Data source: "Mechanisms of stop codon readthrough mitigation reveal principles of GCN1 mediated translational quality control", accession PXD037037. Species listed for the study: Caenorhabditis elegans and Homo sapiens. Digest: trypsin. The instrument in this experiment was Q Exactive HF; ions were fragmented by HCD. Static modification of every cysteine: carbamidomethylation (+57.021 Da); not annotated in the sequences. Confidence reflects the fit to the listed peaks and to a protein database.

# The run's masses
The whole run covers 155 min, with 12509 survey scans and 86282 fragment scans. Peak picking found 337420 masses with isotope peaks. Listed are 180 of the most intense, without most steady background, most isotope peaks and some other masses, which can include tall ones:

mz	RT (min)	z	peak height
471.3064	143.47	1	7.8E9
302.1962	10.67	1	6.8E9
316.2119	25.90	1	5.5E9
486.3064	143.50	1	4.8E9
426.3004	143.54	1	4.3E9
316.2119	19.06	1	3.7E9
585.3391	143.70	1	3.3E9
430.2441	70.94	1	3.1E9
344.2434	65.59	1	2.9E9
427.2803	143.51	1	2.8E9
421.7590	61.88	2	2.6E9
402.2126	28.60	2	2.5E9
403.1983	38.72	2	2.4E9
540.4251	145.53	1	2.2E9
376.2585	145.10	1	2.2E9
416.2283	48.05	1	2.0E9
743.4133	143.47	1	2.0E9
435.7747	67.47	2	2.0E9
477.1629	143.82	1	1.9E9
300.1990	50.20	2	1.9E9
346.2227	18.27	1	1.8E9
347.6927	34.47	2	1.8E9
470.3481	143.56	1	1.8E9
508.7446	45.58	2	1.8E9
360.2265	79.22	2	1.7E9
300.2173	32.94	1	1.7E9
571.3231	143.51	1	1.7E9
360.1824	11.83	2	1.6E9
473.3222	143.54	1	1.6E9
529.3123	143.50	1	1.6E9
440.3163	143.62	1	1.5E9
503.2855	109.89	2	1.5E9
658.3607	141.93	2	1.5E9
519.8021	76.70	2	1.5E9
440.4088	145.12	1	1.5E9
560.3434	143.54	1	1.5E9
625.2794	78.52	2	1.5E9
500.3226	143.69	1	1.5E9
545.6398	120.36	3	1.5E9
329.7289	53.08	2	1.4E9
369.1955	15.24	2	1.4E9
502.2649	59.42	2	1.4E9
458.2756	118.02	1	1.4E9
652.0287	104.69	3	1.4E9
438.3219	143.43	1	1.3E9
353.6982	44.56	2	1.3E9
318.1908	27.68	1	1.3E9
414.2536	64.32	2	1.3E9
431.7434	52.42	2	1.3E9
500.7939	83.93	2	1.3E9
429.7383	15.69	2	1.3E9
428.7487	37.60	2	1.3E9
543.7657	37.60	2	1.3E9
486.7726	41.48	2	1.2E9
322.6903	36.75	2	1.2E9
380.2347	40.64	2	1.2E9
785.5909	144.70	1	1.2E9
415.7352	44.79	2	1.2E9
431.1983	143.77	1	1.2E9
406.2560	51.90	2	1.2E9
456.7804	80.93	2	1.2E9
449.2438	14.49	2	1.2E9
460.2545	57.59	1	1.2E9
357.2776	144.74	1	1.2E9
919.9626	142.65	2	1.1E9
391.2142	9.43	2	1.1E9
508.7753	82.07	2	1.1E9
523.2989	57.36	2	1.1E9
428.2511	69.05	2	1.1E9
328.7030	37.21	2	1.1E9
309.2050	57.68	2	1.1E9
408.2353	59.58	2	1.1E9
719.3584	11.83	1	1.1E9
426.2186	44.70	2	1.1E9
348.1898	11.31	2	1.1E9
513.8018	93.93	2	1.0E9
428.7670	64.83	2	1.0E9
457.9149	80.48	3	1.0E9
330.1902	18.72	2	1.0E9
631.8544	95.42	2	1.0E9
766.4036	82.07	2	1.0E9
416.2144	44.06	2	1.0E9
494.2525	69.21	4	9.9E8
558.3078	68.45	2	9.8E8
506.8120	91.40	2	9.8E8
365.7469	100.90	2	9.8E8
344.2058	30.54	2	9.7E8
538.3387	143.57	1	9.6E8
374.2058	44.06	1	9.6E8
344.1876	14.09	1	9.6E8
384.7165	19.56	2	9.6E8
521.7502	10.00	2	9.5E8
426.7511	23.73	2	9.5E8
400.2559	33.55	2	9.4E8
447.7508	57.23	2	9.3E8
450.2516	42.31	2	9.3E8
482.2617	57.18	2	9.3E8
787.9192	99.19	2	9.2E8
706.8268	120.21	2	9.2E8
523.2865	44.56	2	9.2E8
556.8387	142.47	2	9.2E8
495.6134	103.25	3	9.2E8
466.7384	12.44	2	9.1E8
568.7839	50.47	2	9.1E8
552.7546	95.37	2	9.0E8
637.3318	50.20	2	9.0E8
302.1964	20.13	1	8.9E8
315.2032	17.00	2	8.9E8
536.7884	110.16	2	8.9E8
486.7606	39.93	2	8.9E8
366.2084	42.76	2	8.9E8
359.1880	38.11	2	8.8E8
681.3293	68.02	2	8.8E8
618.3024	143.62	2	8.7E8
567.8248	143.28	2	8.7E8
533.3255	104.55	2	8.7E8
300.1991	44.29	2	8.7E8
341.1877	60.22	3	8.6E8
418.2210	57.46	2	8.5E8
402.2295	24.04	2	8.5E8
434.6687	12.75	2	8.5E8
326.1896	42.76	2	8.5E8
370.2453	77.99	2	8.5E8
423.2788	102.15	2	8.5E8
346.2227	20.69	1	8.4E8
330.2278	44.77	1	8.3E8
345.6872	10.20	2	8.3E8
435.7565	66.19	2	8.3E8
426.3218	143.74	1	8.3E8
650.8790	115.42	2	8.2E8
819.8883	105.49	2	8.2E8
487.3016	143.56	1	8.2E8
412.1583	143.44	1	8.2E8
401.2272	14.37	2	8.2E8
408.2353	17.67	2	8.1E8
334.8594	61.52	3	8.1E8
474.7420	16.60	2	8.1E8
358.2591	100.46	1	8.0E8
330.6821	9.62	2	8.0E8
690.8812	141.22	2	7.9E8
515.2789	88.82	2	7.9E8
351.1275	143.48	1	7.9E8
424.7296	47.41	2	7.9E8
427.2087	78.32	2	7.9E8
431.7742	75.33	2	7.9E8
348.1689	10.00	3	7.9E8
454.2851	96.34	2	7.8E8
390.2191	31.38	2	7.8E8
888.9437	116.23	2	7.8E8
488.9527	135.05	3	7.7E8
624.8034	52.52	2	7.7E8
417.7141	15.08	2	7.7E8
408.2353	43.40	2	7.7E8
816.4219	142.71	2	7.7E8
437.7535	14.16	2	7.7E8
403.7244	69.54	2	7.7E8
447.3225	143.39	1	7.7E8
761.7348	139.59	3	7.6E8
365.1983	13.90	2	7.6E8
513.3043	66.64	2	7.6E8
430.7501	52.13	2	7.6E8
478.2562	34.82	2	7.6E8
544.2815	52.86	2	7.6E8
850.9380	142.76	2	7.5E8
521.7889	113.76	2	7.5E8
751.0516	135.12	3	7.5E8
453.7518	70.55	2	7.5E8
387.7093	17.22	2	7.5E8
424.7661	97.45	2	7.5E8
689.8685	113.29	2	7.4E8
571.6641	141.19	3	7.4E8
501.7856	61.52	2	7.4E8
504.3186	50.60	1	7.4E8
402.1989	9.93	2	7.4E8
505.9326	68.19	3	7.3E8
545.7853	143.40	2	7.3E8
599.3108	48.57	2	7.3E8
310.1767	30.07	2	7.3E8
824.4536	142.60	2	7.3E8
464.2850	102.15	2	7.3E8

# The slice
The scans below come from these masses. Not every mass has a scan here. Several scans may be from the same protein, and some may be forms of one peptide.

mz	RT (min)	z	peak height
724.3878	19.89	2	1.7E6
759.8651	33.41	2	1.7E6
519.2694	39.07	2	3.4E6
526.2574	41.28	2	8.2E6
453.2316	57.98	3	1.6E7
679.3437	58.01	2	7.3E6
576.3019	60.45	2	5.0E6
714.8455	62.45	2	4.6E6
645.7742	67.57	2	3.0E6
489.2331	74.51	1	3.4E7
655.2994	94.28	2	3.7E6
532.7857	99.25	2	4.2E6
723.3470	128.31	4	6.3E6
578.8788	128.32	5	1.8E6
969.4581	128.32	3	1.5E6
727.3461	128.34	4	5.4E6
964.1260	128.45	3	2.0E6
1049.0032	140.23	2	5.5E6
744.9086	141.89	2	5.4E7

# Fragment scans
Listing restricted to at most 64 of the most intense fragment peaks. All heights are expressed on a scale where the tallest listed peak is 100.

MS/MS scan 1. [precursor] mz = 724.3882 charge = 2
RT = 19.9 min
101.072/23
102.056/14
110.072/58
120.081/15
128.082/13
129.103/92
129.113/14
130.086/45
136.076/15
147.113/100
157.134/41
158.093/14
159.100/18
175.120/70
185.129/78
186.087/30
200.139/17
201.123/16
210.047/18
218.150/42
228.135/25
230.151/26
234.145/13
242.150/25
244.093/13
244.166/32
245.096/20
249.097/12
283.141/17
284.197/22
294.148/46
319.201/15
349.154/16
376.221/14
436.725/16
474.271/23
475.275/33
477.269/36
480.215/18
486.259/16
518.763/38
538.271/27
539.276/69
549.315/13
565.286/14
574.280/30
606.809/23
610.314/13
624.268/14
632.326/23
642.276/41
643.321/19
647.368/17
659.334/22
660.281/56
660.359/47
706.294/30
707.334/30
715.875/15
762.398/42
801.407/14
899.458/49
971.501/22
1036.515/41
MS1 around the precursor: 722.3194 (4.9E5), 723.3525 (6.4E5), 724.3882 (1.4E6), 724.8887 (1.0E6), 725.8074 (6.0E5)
Top hit: ALVQHHDAVTGTAK (almost certain)
Protein: Alpha-mannosidase (aman-1, Q20829)
Marked peaks:
147.113: y1
218.150: y2
319.201: y3
376.221: y4
477.269: y5
647.368: y7
762.398: y8
899.458: y9
1036.515: y10
518.763: y10^2+
632.326: y12^2+
185.129: b2
284.197: b3
549.315: b5
801.407: b7
436.725: b8^2+
971.501: b9
486.259: b9^2+
565.286: b11^2+
129.103: y1-H2O
130.086: y1-NH3
200.139: y2-H2O
201.123: y2-NH3
574.280: y11-NH3^2+
606.809: b12-H2O^2+
157.134: a2
715.875: precursor-NH3^2+
228.135: internal VQ
101.072: imm. Q
110.072: imm. H

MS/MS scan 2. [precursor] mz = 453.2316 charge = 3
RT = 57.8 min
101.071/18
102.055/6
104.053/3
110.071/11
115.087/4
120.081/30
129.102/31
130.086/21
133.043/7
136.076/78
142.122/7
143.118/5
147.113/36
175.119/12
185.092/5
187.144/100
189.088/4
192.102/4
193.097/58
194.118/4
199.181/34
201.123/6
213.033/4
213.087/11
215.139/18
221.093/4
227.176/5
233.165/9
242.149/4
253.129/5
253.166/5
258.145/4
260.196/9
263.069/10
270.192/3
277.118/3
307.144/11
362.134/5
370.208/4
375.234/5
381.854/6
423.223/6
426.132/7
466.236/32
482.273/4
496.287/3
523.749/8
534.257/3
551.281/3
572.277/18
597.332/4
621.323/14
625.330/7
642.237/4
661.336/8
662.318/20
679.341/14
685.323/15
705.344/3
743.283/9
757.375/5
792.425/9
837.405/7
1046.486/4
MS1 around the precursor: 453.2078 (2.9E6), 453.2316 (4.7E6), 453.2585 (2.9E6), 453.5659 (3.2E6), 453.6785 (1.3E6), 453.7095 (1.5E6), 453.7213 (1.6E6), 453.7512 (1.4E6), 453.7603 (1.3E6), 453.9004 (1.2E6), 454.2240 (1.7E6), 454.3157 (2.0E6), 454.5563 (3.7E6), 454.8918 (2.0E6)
Top hit: TIPDIRPEECK (almost certain)
Protein: Probable N-acetylgalactosaminyltransferase 7 (gly-7, O61397)
Marked peaks:
147.113: y1
307.144: y2
466.236: y7^2+
1046.486: y8
523.749: y8^2+
572.277: y9^2+
381.854: y9^3+
215.139: b2
129.102: y1-H2O
130.086: y1-NH3
187.144: a2
679.341: precursor^2+
482.273: internal PDIR
496.287: internal IRPE
102.055: imm. E
133.043: imm. C(cam)

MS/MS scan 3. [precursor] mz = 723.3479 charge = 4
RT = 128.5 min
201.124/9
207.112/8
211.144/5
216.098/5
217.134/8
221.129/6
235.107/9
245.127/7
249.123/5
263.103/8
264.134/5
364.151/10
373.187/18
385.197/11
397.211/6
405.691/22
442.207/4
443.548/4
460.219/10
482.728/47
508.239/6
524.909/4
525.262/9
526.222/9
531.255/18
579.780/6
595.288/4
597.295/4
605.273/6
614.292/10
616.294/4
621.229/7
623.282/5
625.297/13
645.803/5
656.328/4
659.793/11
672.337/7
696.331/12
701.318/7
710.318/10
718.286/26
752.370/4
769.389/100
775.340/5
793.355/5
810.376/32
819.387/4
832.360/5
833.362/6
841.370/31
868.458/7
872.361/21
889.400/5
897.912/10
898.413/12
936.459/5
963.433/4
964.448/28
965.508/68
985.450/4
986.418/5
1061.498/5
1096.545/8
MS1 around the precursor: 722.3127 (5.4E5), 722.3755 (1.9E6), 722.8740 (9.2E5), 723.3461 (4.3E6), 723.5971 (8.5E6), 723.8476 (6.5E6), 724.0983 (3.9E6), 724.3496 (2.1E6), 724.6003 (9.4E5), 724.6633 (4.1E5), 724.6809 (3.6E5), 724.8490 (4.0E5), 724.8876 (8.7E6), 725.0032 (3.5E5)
Top hit: GHGHHVANPGPPCTFDLMPVPFQSYK (almost certain)
Protein: Deltamethrin resistance protein prag01 domain-containing protein (CELE_F23H11.5, O01917)
Marked peaks:
397.211: y3
525.262: y4
672.337: y5
769.389: y6
385.197: y6^2+
868.458: y7
965.508: y8
1096.545: y9
526.222: b5
625.297: b6
696.331: b7
810.376: b8
405.691: b8^2+
964.448: b10
482.728: b10^2+
1061.498: b11
531.255: b11^2+
579.780: b12^2+
659.793: b13^2+
710.318: b14^2+
841.370: b16^2+
897.912: b17^2+
963.433: b18^2+
508.239: y4-NH3
752.370: y6-NH3
793.355: b8-NH3
701.318: b14-H2O^2+
775.340: b15-NH3^2+
832.360: b16-H2O^2+
936.459: a10
216.098: internal QS
217.134: internal PF-CO
221.129: internal TF-CO
235.107: internal FD-CO
245.127: internal PF
249.123: internal TF
263.103: internal FD
364.151: internal TFD
373.187: internal PFQ
460.219: internal PFQS
621.229: internal PCTFD
623.282: internal PFQSY
718.286: internal PPCTFD
898.413: b17^2+ 13C

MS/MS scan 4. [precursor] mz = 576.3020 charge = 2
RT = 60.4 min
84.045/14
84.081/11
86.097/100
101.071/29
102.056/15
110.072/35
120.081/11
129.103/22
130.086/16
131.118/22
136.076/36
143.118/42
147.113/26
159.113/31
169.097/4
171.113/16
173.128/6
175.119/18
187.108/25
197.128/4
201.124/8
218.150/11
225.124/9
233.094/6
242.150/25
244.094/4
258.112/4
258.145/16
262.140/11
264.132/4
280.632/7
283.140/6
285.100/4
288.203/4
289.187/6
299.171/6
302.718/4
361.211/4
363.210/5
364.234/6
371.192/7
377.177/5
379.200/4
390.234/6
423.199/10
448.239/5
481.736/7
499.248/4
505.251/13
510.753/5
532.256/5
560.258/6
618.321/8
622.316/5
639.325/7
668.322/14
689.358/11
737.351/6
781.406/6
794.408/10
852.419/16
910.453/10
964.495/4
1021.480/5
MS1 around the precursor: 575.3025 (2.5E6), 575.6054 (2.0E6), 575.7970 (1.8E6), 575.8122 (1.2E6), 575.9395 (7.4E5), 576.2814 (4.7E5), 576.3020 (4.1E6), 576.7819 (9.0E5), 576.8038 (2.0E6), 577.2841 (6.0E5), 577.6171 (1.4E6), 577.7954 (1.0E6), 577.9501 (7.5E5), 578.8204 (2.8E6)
Top hit: LQEIYGSVDK (almost certain)
Protein: peroxidase (skpo-3, H2KZ53)
Marked peaks:
147.113: y1
262.140: y2
361.211: y3
448.239: y4
668.322: y6
781.406: y7
910.453: y8
242.150: b2
371.192: b3
129.103: y1-H2O
130.086: y1-NH3
1021.480: y9-NH3
510.753: y9-H2O^2+
225.124: b2-NH3
84.045: imm. E-H2O
84.081: imm. K-NH3
86.097: imm. L/I
101.071: imm. Q
102.056: imm. E
136.076: imm. Y

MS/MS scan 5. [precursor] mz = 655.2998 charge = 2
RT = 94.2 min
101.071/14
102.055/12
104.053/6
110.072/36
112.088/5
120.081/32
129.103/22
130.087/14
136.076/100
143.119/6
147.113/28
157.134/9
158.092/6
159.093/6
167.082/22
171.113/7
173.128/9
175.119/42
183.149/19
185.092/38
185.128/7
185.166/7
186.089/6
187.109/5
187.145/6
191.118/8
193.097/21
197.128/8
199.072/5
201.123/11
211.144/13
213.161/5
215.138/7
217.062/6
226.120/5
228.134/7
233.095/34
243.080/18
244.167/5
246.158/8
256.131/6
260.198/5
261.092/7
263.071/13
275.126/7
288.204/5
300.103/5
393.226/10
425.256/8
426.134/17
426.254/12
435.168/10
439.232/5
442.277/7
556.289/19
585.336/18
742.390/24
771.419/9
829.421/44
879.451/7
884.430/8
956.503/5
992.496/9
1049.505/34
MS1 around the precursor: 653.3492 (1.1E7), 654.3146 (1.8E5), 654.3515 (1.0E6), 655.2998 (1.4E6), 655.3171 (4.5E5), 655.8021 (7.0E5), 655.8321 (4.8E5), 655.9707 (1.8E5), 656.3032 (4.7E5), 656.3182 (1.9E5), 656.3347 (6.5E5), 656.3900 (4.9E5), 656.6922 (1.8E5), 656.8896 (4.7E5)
Top hit: EMGYSSVYFAR (almost certain)
Protein: Alpha-mannosidase (aman-1, Q20829)
Marked peaks:
175.119: y1
246.158: y2
393.226: y3
556.289: y4
742.390: y6
829.421: y7
992.496: y8
1049.505: y9
261.092: b2
158.092: y1-NH3
243.080: b2-H2O
300.103: b3-H2O
102.055: a1
233.095: a2
187.109: internal SV
104.053: imm. M
112.088: imm. R-NH3
120.081: imm. F
136.076: imm. Y

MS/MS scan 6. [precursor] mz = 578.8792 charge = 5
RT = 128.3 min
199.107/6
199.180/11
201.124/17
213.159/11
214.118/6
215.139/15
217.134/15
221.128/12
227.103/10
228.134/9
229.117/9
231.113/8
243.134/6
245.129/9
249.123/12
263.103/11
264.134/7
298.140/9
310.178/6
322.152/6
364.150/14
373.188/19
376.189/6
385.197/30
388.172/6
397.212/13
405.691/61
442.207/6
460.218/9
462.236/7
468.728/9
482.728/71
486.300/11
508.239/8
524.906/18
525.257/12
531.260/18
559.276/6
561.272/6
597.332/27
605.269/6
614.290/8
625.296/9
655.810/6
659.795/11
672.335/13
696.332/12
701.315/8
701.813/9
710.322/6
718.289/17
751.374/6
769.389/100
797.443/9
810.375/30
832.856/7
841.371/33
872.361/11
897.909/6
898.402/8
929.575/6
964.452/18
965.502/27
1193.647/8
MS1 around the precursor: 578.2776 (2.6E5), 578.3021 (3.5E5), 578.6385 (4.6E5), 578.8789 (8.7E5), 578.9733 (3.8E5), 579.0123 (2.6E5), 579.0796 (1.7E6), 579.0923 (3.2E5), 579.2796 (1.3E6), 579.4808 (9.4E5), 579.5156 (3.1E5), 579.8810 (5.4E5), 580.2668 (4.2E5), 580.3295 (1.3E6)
Same neutral mass as scan 3, in a different charge state and at about the same time. The peaks in common include that scan's b14^2+, b16^2+, b17^2+, y3, y5, y6, y6^2+ and y8.
Top hit: GHGHHVANPGPPCTFDLMPVPFQSYK (almost certain)
Protein: Deltamethrin resistance protein prag01 domain-containing protein (CELE_F23H11.5, O01917)
Marked peaks:
310.178: y2
397.212: y3
199.107: y3^2+
672.335: y5
769.389: y6
385.197: y6^2+
965.502: y8
625.296: b6
696.332: b7
810.375: b8
405.691: b8^2+
964.452: b10
482.728: b10^2+
322.152: b10^3+
531.260: b11^2+
659.795: b13^2+
710.322: b14^2+
841.371: b16^2+
897.909: b17^2+
508.239: y4-NH3
751.374: y6-H2O
376.189: y6-H2O^2+
701.315: b14-H2O^2+
701.813: b14-NH3^2+
832.856: b16-NH3^2+
201.124: internal DL-CO
217.134: internal PF-CO
221.128: internal TF-CO
229.117: internal DL
231.113: internal TF-H2O
245.129: internal PF
249.123: internal TF
263.103: internal FD
364.150: internal TFD
373.188: internal PFQ
460.218: internal PFQS
718.289: internal PPCTFD

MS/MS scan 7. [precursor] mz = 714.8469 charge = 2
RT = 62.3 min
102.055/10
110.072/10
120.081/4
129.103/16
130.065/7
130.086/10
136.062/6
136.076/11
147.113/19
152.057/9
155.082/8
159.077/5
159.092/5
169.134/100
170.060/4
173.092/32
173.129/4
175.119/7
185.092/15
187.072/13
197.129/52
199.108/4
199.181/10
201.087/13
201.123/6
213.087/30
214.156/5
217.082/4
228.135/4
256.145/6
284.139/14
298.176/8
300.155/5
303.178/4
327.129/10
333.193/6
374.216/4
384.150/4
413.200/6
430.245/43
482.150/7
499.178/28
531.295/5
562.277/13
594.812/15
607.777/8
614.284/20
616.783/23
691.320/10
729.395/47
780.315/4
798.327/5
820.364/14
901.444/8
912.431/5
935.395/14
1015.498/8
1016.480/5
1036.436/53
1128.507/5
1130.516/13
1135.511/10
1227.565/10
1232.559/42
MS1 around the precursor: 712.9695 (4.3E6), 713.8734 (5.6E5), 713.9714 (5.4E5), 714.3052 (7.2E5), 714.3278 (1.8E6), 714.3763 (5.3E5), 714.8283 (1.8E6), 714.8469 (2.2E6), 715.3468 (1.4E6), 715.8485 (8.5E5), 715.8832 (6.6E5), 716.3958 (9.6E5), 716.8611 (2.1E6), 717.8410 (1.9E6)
Top hit: PVPVTDEEGMAAGR (almost certain)
Protein: Probable N-acetylgalactosaminyltransferase 7 (gly-7, O61397)
Marked peaks:
175.119: y1
303.178: y3
374.216: y4
562.277: y6
691.320: y7
820.364: y8
935.395: y9
1036.436: y10
1135.511: y11
1232.559: y12
616.783: y12^2+
197.129: b2
607.777: y12-H2O^2+
169.134: a2
298.176: internal PVT
413.200: internal PVTD
102.055: imm. E

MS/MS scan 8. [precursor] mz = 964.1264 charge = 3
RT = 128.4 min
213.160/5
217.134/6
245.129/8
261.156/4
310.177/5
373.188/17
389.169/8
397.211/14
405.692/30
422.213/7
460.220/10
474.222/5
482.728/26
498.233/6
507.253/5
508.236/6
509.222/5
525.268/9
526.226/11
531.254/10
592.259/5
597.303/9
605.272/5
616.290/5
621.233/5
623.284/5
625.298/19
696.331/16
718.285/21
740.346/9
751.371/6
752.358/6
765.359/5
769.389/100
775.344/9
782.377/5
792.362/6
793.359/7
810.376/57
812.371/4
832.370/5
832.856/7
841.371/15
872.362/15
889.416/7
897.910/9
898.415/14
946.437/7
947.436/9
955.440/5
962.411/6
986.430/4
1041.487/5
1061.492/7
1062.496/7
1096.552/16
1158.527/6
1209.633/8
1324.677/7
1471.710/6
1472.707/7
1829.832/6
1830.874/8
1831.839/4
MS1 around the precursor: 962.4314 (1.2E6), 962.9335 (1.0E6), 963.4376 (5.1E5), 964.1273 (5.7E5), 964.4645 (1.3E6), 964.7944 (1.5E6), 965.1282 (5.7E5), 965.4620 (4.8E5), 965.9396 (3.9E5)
Same neutral mass as scan 6, in a different charge state and at about the same time. The peaks in common include that scan's b8^2+, b10^2+, b11^2+, b16^2+, b17^2+, y2, y3 and y6.
Top hit: GHGHHVANPGPPCTFDLMPVPFQSYK (almost certain)
Protein: Deltamethrin resistance protein prag01 domain-containing protein (CELE_F23H11.5, O01917)
Marked peaks:
310.177: y2
397.211: y3
525.268: y4
769.389: y6
1096.552: y9
1209.633: y10
1324.677: y11
389.169: b4
526.226: b5
625.298: b6
696.331: b7
810.376: b8
405.692: b8^2+
482.728: b10^2+
1061.492: b11
531.254: b11^2+
841.371: b16^2+
897.910: b17^2+
507.253: y4-H2O
508.236: y4-NH3
751.371: y6-H2O
752.358: y6-NH3
955.440: y16-NH3^2+
792.362: b8-H2O
793.359: b8-NH3
889.416: b9-H2O
946.437: b10-H2O
947.436: b10-NH3
474.222: b10-NH3^2+
775.344: b15-NH3^2+
832.370: b16-H2O^2+
832.856: b16-NH3^2+
498.233: a5
597.303: a6
782.377: a8
217.134: internal PF-CO
245.129: internal PF
373.188: internal PFQ
422.213: internal HVAN
460.220: internal PFQS
509.222: internal PGPPC
621.233: internal PCTFD
623.284: internal PFQSY
718.285: internal PPCTFD
898.415: b17^2+ 13C
1062.496: b11 13C

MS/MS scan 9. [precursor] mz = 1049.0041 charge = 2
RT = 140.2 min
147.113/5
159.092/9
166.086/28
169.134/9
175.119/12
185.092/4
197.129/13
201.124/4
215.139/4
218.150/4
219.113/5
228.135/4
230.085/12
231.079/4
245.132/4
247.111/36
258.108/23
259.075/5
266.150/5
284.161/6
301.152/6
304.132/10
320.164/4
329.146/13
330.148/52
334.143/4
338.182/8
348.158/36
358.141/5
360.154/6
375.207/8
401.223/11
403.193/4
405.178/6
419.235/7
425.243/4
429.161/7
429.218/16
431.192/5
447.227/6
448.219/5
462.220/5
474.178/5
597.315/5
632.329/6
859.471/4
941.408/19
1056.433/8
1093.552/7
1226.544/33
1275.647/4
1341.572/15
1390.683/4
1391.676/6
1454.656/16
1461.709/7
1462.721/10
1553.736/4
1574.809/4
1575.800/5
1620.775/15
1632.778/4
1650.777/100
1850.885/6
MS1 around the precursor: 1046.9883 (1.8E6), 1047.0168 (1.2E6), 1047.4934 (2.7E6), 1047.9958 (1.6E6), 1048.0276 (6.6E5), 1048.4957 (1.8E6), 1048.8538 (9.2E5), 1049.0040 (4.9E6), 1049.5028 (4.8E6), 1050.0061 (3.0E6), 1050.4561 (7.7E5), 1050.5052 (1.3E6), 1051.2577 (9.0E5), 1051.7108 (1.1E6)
Top hit: VM[Oxidation]TVPVIDGIDSNSWEYR (almost certain)
Protein: Probable N-acetylgalactosaminyltransferase 7 (gly-7, O61397)
Marked peaks:
175.119: y1
338.182: y2
941.408: y7
1056.433: y8
1226.544: y10
1341.572: y11
1454.656: y12
1553.736: y13
1650.777: y14
1850.885: y16
247.111: b2
348.158: b3
447.227: b4
1632.778: y14-H2O
284.161: b3-CH4SO
330.148: b3-H2O
429.218: b4-H2O
219.113: a2
320.164: a3
419.235: a4
169.134: internal VP-CO
197.129: internal VP
201.124: internal TV
425.243: internal PVID
159.092: imm. W

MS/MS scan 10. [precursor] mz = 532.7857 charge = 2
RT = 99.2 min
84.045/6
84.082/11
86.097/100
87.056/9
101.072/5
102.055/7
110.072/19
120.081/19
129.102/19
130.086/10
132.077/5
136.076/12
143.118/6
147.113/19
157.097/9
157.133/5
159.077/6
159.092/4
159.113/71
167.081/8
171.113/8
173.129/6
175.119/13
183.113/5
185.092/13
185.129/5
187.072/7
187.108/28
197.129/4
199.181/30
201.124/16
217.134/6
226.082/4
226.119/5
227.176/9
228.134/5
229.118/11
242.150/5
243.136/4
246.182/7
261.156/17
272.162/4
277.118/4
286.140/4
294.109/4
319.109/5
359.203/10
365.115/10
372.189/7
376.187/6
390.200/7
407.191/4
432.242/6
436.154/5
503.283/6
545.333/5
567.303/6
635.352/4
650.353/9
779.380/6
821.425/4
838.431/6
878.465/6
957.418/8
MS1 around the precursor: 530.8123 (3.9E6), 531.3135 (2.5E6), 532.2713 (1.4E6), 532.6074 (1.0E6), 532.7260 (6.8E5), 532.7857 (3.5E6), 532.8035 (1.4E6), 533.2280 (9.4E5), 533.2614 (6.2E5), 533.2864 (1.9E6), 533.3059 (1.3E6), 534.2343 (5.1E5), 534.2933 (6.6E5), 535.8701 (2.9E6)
Top hit: SVVEFLENK (almost certain)
Protein: Multifunctional protein pyr-1 (pyr-1, Q18990)
Marked peaks:
147.113: y1
261.156: y2
390.200: y3
503.283: y4
650.353: y5
878.465: y7
187.108: b2
129.102: y1-H2O
130.086: y1-NH3
372.189: y3-H2O
159.113: a2
201.124: internal VE-CO
229.118: internal VE
243.136: internal LE
277.118: internal EF
376.187: internal VEF
84.045: imm. E-H2O
84.082: imm. K-NH3
86.097: imm. L/I
87.056: imm. N
102.055: imm. E
120.081: imm. F

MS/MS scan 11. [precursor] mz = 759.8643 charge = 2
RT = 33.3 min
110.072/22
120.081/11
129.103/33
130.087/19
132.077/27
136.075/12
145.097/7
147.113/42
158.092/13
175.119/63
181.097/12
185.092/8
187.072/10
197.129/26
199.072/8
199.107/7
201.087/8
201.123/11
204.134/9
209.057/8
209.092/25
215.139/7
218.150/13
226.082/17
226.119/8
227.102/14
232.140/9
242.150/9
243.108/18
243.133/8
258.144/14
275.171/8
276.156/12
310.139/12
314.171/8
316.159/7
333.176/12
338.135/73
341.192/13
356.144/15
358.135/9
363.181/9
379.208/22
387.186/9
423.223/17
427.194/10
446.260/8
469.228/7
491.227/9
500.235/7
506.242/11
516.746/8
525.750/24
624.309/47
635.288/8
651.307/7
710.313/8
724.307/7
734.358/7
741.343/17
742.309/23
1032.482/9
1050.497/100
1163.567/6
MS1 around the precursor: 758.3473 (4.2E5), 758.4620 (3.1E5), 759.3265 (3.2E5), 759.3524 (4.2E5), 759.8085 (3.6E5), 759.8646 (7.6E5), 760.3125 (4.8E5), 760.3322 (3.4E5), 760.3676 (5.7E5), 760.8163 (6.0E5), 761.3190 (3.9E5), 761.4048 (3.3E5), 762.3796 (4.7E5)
Top hit: EPEIPSNQPGEHGK (almost certain)
Protein: Probable N-acetylgalactosaminyltransferase 7 (gly-7, O61397)
Marked peaks:
147.113: y1
204.134: y2
341.192: y3
624.309: y6
1050.497: y10
525.750: y10^2+
1163.567: y11
227.102: b2
356.144: b3
469.228: b4
129.103: y1-H2O
130.087: y1-NH3
734.358: y7-H2O
516.746: y10-H2O^2+
209.092: b2-H2O
338.135: b3-H2O
199.107: a2
185.092: internal PS
187.072: internal GE
215.139: internal EI-CO
226.119: internal QP
243.108: internal NQ
243.133: internal EI
427.194: internal PSNQ
110.072: imm. H

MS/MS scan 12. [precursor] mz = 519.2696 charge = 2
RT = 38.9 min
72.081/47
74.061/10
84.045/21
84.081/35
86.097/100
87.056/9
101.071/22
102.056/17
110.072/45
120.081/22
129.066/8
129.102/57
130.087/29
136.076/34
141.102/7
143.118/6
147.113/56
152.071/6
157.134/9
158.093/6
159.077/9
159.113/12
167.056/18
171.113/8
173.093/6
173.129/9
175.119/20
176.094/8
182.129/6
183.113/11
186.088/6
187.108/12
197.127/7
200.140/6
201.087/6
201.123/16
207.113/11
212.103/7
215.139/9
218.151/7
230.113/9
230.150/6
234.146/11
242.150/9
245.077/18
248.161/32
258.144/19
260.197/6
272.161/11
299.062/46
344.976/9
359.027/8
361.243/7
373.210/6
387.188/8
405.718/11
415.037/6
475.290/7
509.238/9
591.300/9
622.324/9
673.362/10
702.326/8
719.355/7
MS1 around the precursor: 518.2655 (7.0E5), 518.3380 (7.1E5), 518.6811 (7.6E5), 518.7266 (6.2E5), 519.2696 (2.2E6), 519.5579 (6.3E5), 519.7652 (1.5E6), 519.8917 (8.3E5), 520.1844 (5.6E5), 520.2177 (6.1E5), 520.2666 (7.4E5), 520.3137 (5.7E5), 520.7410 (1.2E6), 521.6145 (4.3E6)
Top hit: VSTQIGSSMK (almost certain)
Protein: Multifunctional protein pyr-1 (pyr-1, Q18990)
Marked peaks:
147.113: y1
509.238: y5
622.324: y6
187.108: b2
129.102: y1-H2O
130.087: y1-NH3
159.113: a2
258.144: internal IGS
72.081: imm. V
74.061: imm. T
84.045: imm. Q-NH3
84.081: imm. K-NH3
86.097: imm. L/I
101.071: imm. Q

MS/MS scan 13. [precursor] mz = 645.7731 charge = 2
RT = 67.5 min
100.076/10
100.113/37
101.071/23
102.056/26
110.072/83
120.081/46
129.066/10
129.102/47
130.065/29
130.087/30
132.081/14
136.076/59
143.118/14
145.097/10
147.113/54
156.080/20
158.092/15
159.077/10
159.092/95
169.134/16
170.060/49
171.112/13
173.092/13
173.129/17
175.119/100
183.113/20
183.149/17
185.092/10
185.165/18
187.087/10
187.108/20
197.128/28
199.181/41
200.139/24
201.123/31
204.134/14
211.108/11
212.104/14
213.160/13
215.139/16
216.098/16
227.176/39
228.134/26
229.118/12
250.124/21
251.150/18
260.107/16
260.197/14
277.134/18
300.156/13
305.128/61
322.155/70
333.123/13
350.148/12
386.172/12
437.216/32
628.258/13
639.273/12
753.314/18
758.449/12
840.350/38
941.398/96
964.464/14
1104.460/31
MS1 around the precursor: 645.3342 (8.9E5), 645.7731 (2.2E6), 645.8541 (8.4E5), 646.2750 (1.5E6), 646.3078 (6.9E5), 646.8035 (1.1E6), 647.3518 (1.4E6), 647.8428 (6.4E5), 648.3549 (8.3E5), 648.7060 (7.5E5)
Top hit: WYTSNSDFDR (almost certain)
Protein: Alpha-mannosidase (aman-1, Q20829)
Marked peaks:
175.119: y1
437.216: y3
639.273: y5
753.314: y6
840.350: y7
941.398: y8
1104.460: y9
350.148: b2
158.092: y1-NH3
322.155: a2
120.081: imm. F
136.076: imm. Y
159.092: imm. W

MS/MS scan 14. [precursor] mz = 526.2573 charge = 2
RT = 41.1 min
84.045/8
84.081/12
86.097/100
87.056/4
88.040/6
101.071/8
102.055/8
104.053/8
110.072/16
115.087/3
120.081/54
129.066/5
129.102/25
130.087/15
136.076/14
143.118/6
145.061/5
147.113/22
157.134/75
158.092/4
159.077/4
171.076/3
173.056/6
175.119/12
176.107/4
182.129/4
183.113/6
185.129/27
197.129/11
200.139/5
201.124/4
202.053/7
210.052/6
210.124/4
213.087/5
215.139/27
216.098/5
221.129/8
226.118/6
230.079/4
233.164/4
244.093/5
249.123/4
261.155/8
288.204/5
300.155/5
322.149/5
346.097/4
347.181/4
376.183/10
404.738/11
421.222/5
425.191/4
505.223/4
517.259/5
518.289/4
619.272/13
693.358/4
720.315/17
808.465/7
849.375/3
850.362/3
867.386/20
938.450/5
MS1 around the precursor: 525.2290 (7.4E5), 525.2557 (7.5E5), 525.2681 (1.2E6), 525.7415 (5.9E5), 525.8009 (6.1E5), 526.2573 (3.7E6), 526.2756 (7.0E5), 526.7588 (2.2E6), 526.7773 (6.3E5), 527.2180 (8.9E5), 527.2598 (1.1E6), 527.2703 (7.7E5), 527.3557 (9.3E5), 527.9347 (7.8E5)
Top hit: ALFTNENDK (almost certain)
Protein: Multifunctional protein pyr-1 (pyr-1, Q18990)
Marked peaks:
147.113: y1
376.183: y3
505.223: y4
619.272: y5
720.315: y6
867.386: y7
185.129: b2
129.102: y1-H2O
130.087: y1-NH3
849.375: y7-H2O
850.362: y7-NH3
425.191: y7-H2O^2+
157.134: a2
216.098: internal TN
221.129: internal FT-CO
230.079: internal ND
244.093: internal NE
249.123: internal FT
84.045: imm. E-H2O
84.081: imm. K-NH3
86.097: imm. L/I
87.056: imm. N
88.040: imm. D
102.055: imm. E
120.081: imm. F

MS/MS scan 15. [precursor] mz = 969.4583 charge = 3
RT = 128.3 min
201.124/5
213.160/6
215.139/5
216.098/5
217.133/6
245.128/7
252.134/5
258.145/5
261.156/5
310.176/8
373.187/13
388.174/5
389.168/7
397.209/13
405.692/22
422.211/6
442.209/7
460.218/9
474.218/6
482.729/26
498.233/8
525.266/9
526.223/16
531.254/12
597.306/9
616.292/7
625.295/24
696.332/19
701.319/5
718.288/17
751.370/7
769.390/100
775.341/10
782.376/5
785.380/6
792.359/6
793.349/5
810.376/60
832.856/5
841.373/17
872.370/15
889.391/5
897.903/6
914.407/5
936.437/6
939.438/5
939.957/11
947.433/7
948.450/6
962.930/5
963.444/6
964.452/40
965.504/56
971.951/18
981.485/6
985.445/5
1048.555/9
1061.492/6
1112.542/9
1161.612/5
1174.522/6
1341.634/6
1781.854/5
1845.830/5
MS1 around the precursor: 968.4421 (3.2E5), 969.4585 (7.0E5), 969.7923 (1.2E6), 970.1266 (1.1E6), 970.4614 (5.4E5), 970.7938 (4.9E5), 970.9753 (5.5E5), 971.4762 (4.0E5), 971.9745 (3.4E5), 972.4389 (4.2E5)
Relative to scan 3, the neutral mass is about 15.99 Da heavier. Shared peaks include that scan's b11, b11^2+, b16^2+, b17^2+, y3, y4, y6 and y8. Shifted by that mass: that scan's y9 to 1112.542.
Top hit: GHGHHVANPGPPCTFDLM[Oxidation]PVPFQSYK (almost certain)
Protein: Deltamethrin resistance protein prag01 domain-containing protein (CELE_F23H11.5, O01917)
Marked peaks:
310.176: y2
397.209: y3
525.266: y4
769.390: y6
965.504: y8
1112.542: y9
1845.830: y15
971.951: y16^2+
389.168: b4
526.223: b5
625.295: b6
696.332: b7
810.376: b8
405.692: b8^2+
964.452: b10
482.729: b10^2+
1061.492: b11
531.254: b11^2+
841.373: b16^2+
897.903: b17^2+
751.370: y6-H2O
1781.854: y15-CH4SO
939.957: y16-CH4SO^2+
792.359: b8-H2O
793.349: b8-NH3
947.433: b10-NH3
474.218: b10-NH3^2+
701.319: b14-H2O^2+
775.341: b15-NH3^2+
832.856: b16-NH3^2+
889.391: b17-NH3^2+
498.233: a5
782.376: a8
963.444: precursor-H2O^3+
216.098: internal QS
217.133: internal PF-CO
245.128: internal PF
252.134: internal PGP
373.187: internal PFQ
422.211: internal HVAN
460.218: internal PFQS
718.288: internal PPCTFD

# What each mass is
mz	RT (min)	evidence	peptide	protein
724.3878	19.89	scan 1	ALVQHHDAVTGTAK	aman-1
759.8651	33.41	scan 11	EPEIPSNQPGEHGK	gly-7
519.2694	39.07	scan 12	VSTQIGSSMK	pyr-1
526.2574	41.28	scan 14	ALFTNENDK	pyr-1
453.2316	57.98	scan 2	TIPDIRPEECK	gly-7
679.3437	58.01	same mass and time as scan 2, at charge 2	TIPDIRPEECK	gly-7
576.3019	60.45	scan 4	LQEIYGSVDK	skpo-3
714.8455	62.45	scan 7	PVPVTDEEGMAAGR	gly-7
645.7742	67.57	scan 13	WYTSNSDFDR	aman-1
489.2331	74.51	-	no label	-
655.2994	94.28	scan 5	EMGYSSVYFAR	aman-1
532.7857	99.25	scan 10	SVVEFLENK	pyr-1
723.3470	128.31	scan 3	GHGHHVANPGPPCTFDLMPVPFQSYK	Deltamethrin resistance protein prag01 domain-containing protein (O01917)
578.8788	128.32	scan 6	GHGHHVANPGPPCTFDLMPVPFQSYK	Deltamethrin resistance protein prag01 domain-containing protein (O01917)
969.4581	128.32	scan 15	GHGHHVANPGPPCTFDLM[Oxidation]PVPFQSYK	Deltamethrin resistance protein prag01 domain-containing protein (O01917)
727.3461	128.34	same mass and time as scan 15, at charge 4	GHGHHVANPGPPCTFDLM[Oxidation]PVPFQSYK	Deltamethrin resistance protein prag01 domain-containing protein (O01917)
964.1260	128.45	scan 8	GHGHHVANPGPPCTFDLMPVPFQSYK	Deltamethrin resistance protein prag01 domain-containing protein (O01917)
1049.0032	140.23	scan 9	VM[Oxidation]TVPVIDGIDSNSWEYR	gly-7
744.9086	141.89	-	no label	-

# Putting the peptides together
- Scans 1, 5 and 13: 3 peptides of Alpha-mannosidase (aman-1, Q20829). These scans cover residues 100-109, 183-193 and 407-420 of its 955 residues.
- Scans 2, 7, 9 and 11: 4 peptides of Probable N-acetylgalactosaminyltransferase 7 (gly-7, O61397). These scans cover residues 89-116, 137-147 and 272-289 of its 601 residues.
- Scans 10, 12 and 14: 3 peptides of Multifunctional protein pyr-1 (pyr-1, Q18990). These scans cover residues 313-321, 749-758 and 1391-1399 of its 2198 residues.